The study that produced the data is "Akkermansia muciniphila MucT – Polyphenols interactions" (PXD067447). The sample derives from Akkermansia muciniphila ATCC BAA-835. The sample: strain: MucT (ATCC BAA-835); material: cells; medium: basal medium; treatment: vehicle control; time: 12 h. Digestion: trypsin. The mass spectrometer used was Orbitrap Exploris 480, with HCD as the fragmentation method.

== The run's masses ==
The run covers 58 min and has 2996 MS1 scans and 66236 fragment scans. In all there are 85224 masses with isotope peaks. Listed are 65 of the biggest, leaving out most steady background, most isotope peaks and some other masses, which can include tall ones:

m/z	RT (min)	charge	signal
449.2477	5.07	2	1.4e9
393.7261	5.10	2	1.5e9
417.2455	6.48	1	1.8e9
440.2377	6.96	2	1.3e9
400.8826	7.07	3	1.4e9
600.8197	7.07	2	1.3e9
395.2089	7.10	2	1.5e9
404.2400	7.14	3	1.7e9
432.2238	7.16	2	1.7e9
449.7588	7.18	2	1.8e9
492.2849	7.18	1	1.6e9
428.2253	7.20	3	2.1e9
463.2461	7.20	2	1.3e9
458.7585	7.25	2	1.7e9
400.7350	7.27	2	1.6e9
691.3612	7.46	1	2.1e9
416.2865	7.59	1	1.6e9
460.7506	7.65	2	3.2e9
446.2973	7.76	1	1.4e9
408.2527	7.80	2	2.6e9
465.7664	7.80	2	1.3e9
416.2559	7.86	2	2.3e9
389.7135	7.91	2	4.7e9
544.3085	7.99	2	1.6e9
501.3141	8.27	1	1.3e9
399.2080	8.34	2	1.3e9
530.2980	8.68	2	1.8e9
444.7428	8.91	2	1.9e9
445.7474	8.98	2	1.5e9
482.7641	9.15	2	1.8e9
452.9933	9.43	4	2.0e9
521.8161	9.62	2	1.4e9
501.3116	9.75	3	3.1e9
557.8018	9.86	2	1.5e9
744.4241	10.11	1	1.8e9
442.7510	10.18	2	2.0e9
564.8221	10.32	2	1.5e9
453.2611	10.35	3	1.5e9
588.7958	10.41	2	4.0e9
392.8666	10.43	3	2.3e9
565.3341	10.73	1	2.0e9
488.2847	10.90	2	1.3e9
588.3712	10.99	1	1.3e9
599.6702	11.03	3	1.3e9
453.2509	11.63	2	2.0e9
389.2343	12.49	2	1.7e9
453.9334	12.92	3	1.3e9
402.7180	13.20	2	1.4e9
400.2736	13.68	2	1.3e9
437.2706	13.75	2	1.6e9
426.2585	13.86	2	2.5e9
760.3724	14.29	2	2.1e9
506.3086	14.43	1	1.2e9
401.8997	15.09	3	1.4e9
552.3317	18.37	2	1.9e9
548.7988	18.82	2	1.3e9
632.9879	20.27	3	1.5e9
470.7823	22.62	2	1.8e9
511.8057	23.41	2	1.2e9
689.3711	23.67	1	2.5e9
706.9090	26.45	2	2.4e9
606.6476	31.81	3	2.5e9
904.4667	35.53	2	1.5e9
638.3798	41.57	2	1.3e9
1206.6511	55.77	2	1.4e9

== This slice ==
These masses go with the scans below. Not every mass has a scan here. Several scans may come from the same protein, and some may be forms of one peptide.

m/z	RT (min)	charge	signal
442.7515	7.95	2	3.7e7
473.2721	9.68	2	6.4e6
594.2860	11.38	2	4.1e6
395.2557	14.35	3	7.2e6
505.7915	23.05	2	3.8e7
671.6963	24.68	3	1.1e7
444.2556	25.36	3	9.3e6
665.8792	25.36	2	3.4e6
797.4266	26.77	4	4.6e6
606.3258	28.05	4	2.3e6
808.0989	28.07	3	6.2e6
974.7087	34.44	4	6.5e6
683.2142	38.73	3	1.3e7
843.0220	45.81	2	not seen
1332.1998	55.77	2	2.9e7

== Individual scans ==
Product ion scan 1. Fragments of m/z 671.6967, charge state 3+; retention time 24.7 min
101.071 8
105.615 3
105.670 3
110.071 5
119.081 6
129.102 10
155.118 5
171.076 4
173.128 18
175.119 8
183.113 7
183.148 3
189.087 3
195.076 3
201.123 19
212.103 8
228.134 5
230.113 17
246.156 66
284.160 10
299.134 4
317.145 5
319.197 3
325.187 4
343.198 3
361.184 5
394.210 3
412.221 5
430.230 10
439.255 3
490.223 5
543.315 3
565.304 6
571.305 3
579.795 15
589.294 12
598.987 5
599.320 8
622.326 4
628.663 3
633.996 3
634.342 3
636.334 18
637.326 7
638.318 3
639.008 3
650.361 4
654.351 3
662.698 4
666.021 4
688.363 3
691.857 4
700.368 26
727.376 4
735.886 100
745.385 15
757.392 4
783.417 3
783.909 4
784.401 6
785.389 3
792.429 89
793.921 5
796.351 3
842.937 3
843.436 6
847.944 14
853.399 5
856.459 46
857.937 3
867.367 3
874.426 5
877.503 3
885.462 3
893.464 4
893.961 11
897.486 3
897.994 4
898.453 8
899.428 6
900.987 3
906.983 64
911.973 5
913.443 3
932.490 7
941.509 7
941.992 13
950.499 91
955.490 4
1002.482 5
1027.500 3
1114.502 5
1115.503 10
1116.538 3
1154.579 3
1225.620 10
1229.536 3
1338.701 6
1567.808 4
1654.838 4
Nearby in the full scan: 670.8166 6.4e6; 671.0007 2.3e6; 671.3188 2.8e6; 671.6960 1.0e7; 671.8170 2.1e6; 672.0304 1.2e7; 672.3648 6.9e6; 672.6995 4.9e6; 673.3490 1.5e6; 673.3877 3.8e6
Proposed peptide: ISTQLAQLRQEGVVEDAR
Estimated confidence: confident, 99%
From: Transcriptional regulator, ArsR family (Amuc_1067, B2UR08)
What each peak is:
735.886: y(13)^2+
950.499: y(17)^2+
792.429: y(14)^2+
246.156: y(2)
906.983: y(16)^2+
856.459: y(15)^2+
700.368: y(12)^2+
201.123: b(2)
636.334: y(11)^2+
173.128: a(2)
230.113: internal TQ
745.385: y(7)
579.795: y(10)^2+
847.944: y(15)-NH3^2+
941.992: y(17)-NH3^2+
589.294: y(5)
284.160: b(3)-H2O
430.230: b(4)
101.071: Q immonium
175.119: y(1)
212.103: internal TQ-H2O
183.113: b(2)-H2O
874.426: y(8)
412.221: b(4)-H2O
1002.482: y(9)
490.223: y(4)
317.145: internal STQ
361.184: y(3)
783.909: y(14)-NH3^2+
325.187: internal TQL-H2O
691.857: y(12)-NH3^2+
299.134: internal STQ-H2O
727.376: y(7)-H2O
171.076: internal ST-H2O
666.021: parent-NH3^3+
343.198: internal TQL
654.351: b(12)-H2O^2+
783.417: y(14)-H2O^2+
543.315: b(5)
189.087: internal ST
571.305: y(15)^3+
688.363: y(6)

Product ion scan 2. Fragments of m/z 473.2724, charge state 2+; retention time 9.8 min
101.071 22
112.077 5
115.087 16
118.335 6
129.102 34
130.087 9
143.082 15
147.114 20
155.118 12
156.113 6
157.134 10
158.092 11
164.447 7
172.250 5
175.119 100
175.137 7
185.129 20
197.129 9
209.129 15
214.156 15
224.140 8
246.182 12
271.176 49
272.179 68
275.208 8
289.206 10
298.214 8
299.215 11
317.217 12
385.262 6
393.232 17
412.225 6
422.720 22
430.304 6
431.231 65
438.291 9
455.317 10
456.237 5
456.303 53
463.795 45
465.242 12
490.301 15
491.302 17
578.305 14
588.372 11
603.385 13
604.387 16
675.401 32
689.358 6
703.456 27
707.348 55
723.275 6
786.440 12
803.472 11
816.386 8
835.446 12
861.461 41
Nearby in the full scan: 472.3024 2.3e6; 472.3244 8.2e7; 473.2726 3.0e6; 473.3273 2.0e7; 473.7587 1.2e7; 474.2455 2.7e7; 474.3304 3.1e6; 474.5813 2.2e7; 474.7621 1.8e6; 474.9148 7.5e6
Proposed peptide: AAQSGTIAVK
Estimated confidence: confident, 99%
From: Alpha-1,3-galactosidase B (glaB, B2UNU8)
What each peak is:
129.102: y(1)-H2O
675.401: y(7)
101.071: Q immonium
147.114: y(1)
393.232: y(8)-H2O^2+
115.087: a(2)
143.082: b(2)
786.440: y(8)-NH3
317.217: y(3)
246.182: y(2)
803.472: y(8)
588.372: y(6)
130.087: y(1)-NH3
430.304: y(4)

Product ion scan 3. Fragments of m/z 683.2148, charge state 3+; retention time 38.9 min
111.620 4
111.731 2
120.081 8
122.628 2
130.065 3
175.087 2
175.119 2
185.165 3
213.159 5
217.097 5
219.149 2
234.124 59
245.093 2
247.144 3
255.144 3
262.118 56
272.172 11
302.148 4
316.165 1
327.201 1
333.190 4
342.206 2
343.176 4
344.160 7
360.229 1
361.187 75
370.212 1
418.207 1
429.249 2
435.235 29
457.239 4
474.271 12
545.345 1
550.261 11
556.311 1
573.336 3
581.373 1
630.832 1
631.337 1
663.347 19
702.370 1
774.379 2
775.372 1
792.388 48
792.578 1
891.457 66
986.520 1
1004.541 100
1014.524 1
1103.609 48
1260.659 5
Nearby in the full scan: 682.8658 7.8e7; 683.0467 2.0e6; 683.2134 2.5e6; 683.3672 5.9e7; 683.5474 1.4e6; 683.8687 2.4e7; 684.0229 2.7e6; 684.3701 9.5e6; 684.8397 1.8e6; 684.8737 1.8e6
Proposed peptide: unassigned
A peptide near this m/z would explain some peaks: NFVLVELDYPR [z=2] - y(1) 175.119, b(2) 262.118, y(2) 272.172, b(3) 361.187, y(3) 435.235, b(4) 474.271, y(4) 550.261, b(5) 573.336, y(5) 663.347, y(6) 792.388, y(7) 891.457, y(8) 1004.541, y(9) 1103.609

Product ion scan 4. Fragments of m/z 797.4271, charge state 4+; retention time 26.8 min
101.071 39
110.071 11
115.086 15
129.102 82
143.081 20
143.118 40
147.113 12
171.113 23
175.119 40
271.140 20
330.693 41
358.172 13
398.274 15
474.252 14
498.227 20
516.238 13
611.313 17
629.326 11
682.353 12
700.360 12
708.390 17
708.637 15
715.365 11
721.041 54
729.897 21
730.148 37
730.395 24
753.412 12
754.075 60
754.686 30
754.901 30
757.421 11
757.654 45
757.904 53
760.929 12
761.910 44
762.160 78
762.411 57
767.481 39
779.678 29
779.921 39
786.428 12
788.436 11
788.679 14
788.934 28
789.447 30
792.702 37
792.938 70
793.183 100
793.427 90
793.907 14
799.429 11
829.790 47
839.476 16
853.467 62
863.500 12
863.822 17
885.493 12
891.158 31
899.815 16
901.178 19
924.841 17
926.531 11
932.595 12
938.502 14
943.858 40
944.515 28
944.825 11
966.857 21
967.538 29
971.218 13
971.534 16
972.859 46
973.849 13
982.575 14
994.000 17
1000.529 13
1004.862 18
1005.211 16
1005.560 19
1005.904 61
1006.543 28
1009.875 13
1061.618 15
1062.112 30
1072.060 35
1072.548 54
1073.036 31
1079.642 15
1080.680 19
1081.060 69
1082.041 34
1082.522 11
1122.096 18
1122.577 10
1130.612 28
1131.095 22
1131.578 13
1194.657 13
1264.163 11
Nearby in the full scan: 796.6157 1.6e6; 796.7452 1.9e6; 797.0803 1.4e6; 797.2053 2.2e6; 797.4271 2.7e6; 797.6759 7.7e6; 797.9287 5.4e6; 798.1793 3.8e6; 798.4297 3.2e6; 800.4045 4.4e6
Proposed peptide: AAQSGTIAVKVPASSLLMTRQETGETRLDR
Estimated confidence: fairly confident, 90%
From: Alpha-1,3-galactosidase B (glaB, B2UNU8)
What each peak is:
793.183: parent-NH3^4+
793.427: parent-NH3^4+ isotope
762.160: y(28)^4+ isotope
792.938: parent-H2O^4+
1081.060: y(19)^2+
853.467: y(23)^3+
754.075: y(20)^3+
762.411: y(28)^4+ 2nd isotope
1072.548: y(19)-NH3^2+
721.041: y(19)^3+
829.790: y(22)^3+
972.859: y(27)^3+
761.910: y(28)^4+
330.693: y(5)^2+
943.858: y(26)^3+
175.119: y(1)
101.071: Q immonium
730.148: y(27)^4+ isotope
1072.060: y(19)-H2O^2+
891.158: y(24)^3+
789.447: b(17)-NH3^2+
1130.612: y(20)^2+
730.395: y(27)^4+ 2nd isotope
729.897: y(27)^4+
143.081: b(2)
498.227: b(6)-H2O
271.140: b(3)
1122.096: y(20)-NH3^2+
1004.862: b(29)^3+
611.313: b(7)-H2O
924.841: y(25)^3+
398.274: internal AVKV
115.086: a(2)
474.252: y(8)^2+
516.238: b(6)
1194.657: y(21)^2+
358.172: b(4)
700.360: b(8)
682.353: b(8)-H2O
1264.163: b(25)^2+
799.429: b(9)
629.326: b(7)

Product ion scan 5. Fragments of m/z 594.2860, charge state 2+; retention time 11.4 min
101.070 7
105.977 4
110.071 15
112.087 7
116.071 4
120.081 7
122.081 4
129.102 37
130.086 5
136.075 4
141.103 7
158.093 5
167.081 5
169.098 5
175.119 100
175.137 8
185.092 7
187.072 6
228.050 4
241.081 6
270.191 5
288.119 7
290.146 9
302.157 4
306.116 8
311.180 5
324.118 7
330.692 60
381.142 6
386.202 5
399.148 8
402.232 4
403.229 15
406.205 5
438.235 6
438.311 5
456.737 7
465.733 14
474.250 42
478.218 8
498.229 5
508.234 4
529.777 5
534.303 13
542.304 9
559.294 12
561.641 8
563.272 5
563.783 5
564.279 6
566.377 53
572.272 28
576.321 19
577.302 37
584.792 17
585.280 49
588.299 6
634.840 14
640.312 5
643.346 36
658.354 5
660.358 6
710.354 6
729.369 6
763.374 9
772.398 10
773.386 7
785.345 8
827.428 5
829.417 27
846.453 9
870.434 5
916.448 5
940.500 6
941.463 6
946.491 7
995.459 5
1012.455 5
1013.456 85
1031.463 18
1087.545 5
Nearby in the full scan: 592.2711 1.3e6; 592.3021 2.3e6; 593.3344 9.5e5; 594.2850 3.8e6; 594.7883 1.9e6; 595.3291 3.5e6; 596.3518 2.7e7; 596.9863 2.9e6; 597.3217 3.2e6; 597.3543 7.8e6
Relative to scan 4, this peptide measures about 1999.12 Da lighter. The peaks in common include scan 4's y(1), y(5)^2+ and y(8)^2+.
Proposed peptide: (pyro)-QETGETRLDR
Estimated confidence: confident, 99%
From: Alpha-1,3-galactosidase B (glaB, B2UNU8)
What each peak is:
175.119: y(1)
1013.456: b(9)
330.692: y(5)^2+
585.280: parent-H2O^2+
474.250: y(8)^2+
643.346: y(5)-NH3
829.417: y(7)-NH3
403.229: y(3)
465.733: y(8)-NH3^2+
772.398: y(6)-NH3
542.304: y(4)-NH3
846.453: y(7)
290.146: y(2)
399.148: b(4)
785.345: b(7)
324.118: b(3)-H2O
112.087: R-NH3 immonium
288.119: internal ETG
101.070: Q immonium
187.072: internal GE
381.142: b(4)-H2O
241.081: b(2)
386.202: y(3)-NH3
498.229: b(9)-H2O^2+
158.093: y(1)-NH3
270.191: internal RL

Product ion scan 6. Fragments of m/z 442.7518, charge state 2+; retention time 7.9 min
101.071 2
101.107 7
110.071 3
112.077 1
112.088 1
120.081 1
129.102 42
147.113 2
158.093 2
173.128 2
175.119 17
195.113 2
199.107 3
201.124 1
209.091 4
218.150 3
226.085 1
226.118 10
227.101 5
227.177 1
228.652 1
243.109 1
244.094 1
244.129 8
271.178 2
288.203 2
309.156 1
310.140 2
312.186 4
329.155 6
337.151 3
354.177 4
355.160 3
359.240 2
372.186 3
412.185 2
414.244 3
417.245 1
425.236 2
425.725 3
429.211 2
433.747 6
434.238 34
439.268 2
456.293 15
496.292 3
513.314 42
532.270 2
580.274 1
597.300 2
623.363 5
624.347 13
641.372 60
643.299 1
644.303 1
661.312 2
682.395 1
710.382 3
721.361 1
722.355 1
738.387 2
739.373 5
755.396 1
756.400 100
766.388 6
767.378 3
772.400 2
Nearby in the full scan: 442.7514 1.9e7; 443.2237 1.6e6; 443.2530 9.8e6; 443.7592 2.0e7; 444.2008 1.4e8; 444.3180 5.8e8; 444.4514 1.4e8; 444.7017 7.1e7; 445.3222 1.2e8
Proposed peptide: KDQGPALR
Estimated confidence: confident, 99%
From: Alpha-1,3-galactosidase B (glaB, B2UNU8)
What each peak is:
756.400: y(7)
641.372: y(6)
513.314: y(5)
434.238: parent-NH3^2+
175.119: y(1)
456.293: y(4)
624.347: y(6)-NH3
226.118: b(2)-H2O
244.129: b(2)
101.107: a(1)
433.747: parent-H2O^2+
739.373: y(7)-NH3
227.101: b(2)-NH3
354.177: b(3)-H2O
355.160: b(3)-NH3
372.186: b(3)
710.382: b(7)
496.292: y(5)-NH3
158.093: y(1)-NH3
597.300: b(6)
738.387: y(7)-H2O
359.240: y(3)
288.203: y(2)
271.178: y(2)-NH3
101.071: Q immonium
439.268: y(4)-NH3
412.185: b(4)-NH3
429.211: b(4)
228.652: y(4)^2+
244.094: internal DQ
580.274: b(6)-NH3
112.088: R-NH3 immonium

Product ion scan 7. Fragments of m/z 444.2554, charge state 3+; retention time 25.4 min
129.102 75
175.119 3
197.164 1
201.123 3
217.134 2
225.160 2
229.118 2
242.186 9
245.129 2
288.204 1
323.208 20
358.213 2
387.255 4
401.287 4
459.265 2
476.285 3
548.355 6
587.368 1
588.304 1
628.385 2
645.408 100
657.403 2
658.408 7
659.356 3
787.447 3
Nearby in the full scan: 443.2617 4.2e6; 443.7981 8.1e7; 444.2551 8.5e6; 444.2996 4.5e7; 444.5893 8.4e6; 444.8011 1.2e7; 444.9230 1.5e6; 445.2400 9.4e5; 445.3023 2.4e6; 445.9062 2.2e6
Proposed peptide: KFSIPVAENGIR
Estimated confidence: fairly confident, 90%
From: Alpha-1,3-galactosidase B (glaB, B2UNU8)
What each peak is:
476.285: b(4)
175.119: y(1)
659.356: y(6)
459.265: y(4)
588.304: y(5)
288.204: y(2)

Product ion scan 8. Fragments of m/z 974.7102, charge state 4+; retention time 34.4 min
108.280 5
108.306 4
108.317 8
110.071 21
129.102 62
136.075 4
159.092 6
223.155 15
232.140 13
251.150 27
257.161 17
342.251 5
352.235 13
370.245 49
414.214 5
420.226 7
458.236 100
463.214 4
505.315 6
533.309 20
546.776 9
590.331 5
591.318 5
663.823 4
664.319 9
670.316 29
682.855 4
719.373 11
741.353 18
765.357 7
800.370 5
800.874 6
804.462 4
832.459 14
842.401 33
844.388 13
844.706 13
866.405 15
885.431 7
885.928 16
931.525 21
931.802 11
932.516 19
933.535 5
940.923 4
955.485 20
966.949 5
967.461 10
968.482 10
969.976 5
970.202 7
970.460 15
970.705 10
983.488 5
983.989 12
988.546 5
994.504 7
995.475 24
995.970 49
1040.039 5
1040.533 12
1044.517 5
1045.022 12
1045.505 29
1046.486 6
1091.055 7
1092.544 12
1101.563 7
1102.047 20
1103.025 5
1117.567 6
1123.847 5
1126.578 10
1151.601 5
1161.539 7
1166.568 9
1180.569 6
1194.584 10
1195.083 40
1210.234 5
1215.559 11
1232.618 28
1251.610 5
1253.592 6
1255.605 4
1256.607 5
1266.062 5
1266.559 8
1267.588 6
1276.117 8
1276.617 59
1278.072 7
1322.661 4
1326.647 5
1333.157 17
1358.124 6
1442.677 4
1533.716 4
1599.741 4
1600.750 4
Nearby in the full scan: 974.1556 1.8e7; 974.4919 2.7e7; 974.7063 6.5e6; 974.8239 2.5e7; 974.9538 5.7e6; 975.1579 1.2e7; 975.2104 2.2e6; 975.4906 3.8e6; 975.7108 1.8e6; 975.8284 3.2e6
Proposed peptide: HLYLMADRVDNNSYDHADWVDLAWKTTGSGQGMK picked at isotope +1
Estimated confidence: fairly confident, 90%
From: Alpha-1,3-galactosidase B (glaB, B2UNU8)
What each peak is:
129.102: y(1)-H2O
251.150: b(2)
110.071: H immonium
970.460: parent-NH3^4+ isotope
866.405: y(9)
223.155: a(2)
844.388: b(7)
1045.022: y(19)^2+ isotope
1215.559: y(32)^3+
970.705: parent-NH3^4+ 2nd isotope
967.461: y(18)-NH3^2+
664.319: y(7)
1266.559: b(21)^2+ isotope
970.202: parent-NH3^4+
765.357: y(8)
994.504: y(10)
159.092: W immonium
1180.569: y(11)
1358.124: b(23)^2+
414.214: b(3)
1044.517: y(19)^2+
966.949: y(18)-H2O^2+
1251.610: y(12)
1266.062: b(21)^2+
983.488: b(8)-NH3
1442.677: b(12)
136.075: Y immonium
682.855: y(13)^2+

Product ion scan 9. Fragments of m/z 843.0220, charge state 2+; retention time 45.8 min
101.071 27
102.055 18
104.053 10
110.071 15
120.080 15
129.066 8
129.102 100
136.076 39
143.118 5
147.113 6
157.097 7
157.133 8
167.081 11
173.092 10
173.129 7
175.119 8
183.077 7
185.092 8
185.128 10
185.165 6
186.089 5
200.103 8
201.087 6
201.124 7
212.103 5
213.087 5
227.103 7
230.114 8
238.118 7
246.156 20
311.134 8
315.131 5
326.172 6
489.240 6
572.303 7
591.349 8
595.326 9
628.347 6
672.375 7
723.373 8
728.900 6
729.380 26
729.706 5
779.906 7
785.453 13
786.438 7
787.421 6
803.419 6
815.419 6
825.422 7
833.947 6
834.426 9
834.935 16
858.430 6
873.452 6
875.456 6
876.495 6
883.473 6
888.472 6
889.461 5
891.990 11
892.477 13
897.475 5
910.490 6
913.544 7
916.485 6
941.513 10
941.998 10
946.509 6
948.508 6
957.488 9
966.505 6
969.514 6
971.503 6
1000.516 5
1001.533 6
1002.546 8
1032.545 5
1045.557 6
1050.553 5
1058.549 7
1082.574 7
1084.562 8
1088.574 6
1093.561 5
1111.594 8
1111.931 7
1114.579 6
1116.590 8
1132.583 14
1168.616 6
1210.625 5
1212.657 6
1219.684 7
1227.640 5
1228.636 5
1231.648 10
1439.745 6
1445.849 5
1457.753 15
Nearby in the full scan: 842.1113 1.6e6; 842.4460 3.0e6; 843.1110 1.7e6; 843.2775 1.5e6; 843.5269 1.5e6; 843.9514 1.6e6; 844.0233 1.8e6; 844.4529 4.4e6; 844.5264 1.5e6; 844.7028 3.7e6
Proposed peptide: KSTLKTLKLLADPTR
Estimated confidence: fairly confident, 90%
From: Transcriptional regulator, ArsR family (Amuc_1067, B2UR08)
What each peak is:
785.453: y(7)
175.119: y(1)
672.375: y(6)
913.544: y(8)
Apparently also in the isolation window: KTPEVWDILEEVTK [z=2] - y(1) 147.113, y(8) 946.509, y(9) 1132.583, b(12) 1439.745, y(12) 1457.753

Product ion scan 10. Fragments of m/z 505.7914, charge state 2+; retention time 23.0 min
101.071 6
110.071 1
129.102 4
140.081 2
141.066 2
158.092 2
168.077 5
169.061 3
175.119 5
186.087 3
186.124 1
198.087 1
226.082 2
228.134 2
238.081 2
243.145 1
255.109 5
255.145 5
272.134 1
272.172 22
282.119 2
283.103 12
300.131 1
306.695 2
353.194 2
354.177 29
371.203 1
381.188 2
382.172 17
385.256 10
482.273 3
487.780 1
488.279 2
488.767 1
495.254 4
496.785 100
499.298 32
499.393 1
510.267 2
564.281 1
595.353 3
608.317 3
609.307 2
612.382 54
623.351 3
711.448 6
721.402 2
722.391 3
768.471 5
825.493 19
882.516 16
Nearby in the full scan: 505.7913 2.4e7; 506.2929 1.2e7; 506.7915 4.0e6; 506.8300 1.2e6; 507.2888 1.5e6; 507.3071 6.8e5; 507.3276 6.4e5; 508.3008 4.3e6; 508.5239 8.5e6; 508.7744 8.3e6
Proposed peptide: QGGGVLNIPR
Estimated confidence: confident, 99%
From: Alpha-1,3-galactosidase B (glaB, B2UNU8)
What each peak is:
496.785: parent-H2O^2+
612.382: y(5)
499.298: y(4)
272.172: y(2)
825.493: y(8)
382.172: b(5)-NH3
882.516: y(9)
283.103: b(4)-NH3
385.256: y(3)
711.448: y(6)
101.071: a(1)
255.145: y(2)-NH3
168.077: b(2)-H2O
768.471: y(7)
175.119: y(1)
495.254: b(6)-NH3
608.317: b(7)-H2O
186.087: b(2)
169.061: b(2)-NH3
595.353: y(5)-NH3
482.273: y(4)-NH3
381.188: b(5)-H2O
721.402: b(8)-H2O
228.134: internal LN
282.119: b(4)-H2O
158.092: a(2)
226.082: b(3)-NH3
306.695: y(5)^2+
300.131: b(4)
272.134: a(4)

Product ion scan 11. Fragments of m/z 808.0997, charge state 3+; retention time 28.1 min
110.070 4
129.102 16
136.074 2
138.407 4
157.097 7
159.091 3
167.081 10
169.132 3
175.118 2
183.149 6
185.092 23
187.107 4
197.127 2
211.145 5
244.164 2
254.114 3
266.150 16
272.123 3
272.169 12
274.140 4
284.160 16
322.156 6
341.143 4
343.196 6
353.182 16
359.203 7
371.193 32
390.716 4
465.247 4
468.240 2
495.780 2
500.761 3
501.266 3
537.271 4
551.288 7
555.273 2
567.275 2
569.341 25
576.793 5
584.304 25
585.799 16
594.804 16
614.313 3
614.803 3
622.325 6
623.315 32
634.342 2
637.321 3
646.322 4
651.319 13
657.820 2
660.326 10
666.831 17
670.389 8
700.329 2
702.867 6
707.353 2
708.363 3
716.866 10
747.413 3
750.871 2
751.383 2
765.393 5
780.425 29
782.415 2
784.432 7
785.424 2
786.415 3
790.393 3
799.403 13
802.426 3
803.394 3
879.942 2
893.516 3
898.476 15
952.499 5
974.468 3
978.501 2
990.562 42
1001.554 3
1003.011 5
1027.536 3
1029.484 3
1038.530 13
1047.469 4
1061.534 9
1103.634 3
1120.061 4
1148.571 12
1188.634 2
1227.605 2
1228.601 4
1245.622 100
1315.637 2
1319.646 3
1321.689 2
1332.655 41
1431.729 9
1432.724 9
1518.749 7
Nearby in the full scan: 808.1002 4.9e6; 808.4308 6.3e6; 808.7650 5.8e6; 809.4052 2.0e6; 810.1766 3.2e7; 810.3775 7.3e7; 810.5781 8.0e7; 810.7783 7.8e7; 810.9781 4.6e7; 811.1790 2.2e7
Proposed peptide: KYATGIGTHATSMIPLPVPENPK
Estimated confidence: fairly confident, 90%
From: Alpha-1,3-galactosidase B (glaB, B2UNU8)
What each peak is:
990.562: y(9)
780.425: y(7)
584.304: y(5)
129.102: y(1)-H2O
594.804: b(12)^2+
585.799: b(12)-H2O^2+
651.319: b(13)-H2O^2+
660.326: b(13)^2+
716.866: b(14)^2+
1432.724: b(14)
551.288: b(11)^2+
343.196: internal ATGI
765.393: b(15)^2+
390.716: y(7)^2+
465.247: b(9)^2+
341.143: internal PEN
110.070: H immonium
1319.646: b(13)
802.426: parent-NH3^3+
893.516: y(8)
501.266: b(10)^2+ isotope
747.413: y(14)^2+
500.761: b(10)^2+
1103.634: y(10)
244.164: y(2)
136.074: Y immonium
495.780: y(9)^2+
567.275: y(5)-NH3

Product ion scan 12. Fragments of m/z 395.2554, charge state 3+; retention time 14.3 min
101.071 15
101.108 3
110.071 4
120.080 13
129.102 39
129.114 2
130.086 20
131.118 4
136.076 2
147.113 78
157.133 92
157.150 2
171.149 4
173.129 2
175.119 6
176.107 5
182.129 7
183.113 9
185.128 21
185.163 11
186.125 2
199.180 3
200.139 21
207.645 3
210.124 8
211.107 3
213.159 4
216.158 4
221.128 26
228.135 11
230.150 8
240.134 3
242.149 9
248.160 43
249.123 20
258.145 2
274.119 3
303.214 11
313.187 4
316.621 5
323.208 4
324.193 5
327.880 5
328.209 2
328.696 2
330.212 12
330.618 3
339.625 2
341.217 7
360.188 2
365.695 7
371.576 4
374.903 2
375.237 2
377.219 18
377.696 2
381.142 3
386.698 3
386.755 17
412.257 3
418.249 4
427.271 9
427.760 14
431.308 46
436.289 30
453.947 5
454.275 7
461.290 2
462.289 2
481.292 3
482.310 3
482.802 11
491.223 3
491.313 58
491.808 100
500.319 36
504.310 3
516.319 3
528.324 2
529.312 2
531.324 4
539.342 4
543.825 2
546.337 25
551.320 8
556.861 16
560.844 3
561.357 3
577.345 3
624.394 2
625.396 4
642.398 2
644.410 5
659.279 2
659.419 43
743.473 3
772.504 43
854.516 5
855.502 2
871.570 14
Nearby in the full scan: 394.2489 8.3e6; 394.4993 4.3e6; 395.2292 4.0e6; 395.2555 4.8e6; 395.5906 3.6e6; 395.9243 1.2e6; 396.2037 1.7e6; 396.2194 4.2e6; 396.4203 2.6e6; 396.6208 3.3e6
Proposed peptide: ALQVILDKRK
Estimated confidence: confident, 99%
From: Transcriptional regulator, ArsR family (Amuc_1067, B2UR08)
What each peak is:
491.808: y(8)-NH3^2+
157.133: a(2)
147.113: y(1)
491.313: y(8)-H2O^2+
431.308: y(3)
772.504: y(6)
659.419: y(5)
129.102: y(1)-H2O
500.319: y(8)^2+
436.289: y(7)^2+
546.337: y(4)
200.139: internal QV-CO
185.128: b(2)
130.086: y(1)-NH3
386.755: y(6)^2+
556.861: y(9)^2+
101.071: Q immonium
871.570: y(7)
330.212: y(5)^2+
228.135: internal QV
185.163: internal VI-CO
303.214: y(2)
242.149: internal LQ
341.217: internal LQV
371.576: y(9)^3+
213.159: internal VI
313.187: b(3)
216.158: y(3)^2+
412.257: b(4)
101.108: K immonium
207.645: y(3)-NH3^2+
642.398: y(5)-NH3
528.324: y(4)-H2O
129.114: R immonium
529.312: y(4)-NH3

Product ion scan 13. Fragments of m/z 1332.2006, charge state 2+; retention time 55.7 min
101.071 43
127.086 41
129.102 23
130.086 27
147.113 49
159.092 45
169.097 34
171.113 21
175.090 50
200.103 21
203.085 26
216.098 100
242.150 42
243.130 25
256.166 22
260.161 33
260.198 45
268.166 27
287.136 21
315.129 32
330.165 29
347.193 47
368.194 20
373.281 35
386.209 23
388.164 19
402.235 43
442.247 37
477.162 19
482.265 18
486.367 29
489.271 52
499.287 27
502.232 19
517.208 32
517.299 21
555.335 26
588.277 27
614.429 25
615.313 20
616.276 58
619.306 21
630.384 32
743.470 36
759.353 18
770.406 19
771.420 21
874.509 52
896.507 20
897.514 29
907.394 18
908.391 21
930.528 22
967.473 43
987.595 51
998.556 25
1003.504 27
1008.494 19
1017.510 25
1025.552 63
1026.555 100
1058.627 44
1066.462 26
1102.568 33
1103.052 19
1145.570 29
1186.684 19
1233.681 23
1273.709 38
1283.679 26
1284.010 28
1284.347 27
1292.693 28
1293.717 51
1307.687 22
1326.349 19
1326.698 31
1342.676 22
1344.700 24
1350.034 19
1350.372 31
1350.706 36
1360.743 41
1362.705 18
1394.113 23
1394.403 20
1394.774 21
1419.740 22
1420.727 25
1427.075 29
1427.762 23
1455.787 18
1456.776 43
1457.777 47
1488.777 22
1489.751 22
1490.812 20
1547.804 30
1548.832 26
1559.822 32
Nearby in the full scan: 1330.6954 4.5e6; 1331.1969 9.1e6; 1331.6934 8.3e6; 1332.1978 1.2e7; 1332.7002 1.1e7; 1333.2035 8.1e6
Proposed peptide: ILNYDVVADLGAGEGFVSQLISPSAK
Estimated confidence: fairly confident, 90%
From: Transcriptional regulator, ArsR family (Amuc_1067, B2UR08)
What each peak is:
489.271: y(5)
147.113: y(1)
101.071: Q immonium
402.235: y(4)
1547.804: y(16)
130.086: y(1)-NH3
1003.504: b(9)
1283.679: b(13)-H2O
1344.700: y(13)-H2O
129.102: y(1)-H2O
1233.681: y(12)
1419.740: y(14)
930.528: y(9)
619.306: b(5)
1490.812: y(15)
1362.705: y(13)
Apparently also in the isolation window: AALWLQGREPGLYTMEDVLGLSQL [z=2] - b(3) 256.166, y(2) 260.161, y(3) 347.193, b(4) 442.247, y(5) 517.299, y(6) 630.384, b(8) 896.507, b(9) 1025.552

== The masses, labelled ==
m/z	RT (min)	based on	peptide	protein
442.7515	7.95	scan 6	KDQGPALR	glaB
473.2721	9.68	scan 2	AAQSGTIAVK	glaB
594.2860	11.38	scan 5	(pyro)-QETGETRLDR	glaB
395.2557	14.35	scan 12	ALQVILDKRK	Transcriptional regulator, ArsR family (B2UR08)
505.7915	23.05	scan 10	QGGGVLNIPR	glaB
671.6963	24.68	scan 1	ISTQLAQLRQEGVVEDAR	Transcriptional regulator, ArsR family (B2UR08)
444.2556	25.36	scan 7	KFSIPVAENGIR	glaB
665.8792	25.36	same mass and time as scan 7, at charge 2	KFSIPVAENGIR	glaB
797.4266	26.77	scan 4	AAQSGTIAVKVPASSLLMTRQETGETRLDR	glaB
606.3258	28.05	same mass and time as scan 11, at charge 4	KYATGIGTHATSMIPLPVPENPK	glaB
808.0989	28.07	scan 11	KYATGIGTHATSMIPLPVPENPK	glaB
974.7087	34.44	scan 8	HLYLMADRVDNNSYDHADWVDLAWKTTGSGQGMK picked at isotope +1	glaB
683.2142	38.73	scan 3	unknown	-
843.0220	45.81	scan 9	KSTLKTLKLLADPTR	Transcriptional regulator, ArsR family (B2UR08)
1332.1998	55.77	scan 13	ILNYDVVADLGAGEGFVSQLISPSAK	Transcriptional regulator, ArsR family (B2UR08)

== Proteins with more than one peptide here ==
- Scans 1, 9, 12 and 13: 4 peptides of Transcriptional regulator, ArsR family (Amuc_1067, B2UR08). These scans cover residues 2-16, 44-61, 96-105 and 139-164 of its 305 residues.
- Scans 2, 4, 5, 6, 7, 8, 10 and 11: 8 peptides of Alpha-1,3-galactosidase B (glaB, B2UNU8). These scans cover residues 61-90, 103-125, 170-215, 232-239 and 248-257 of its 794 residues.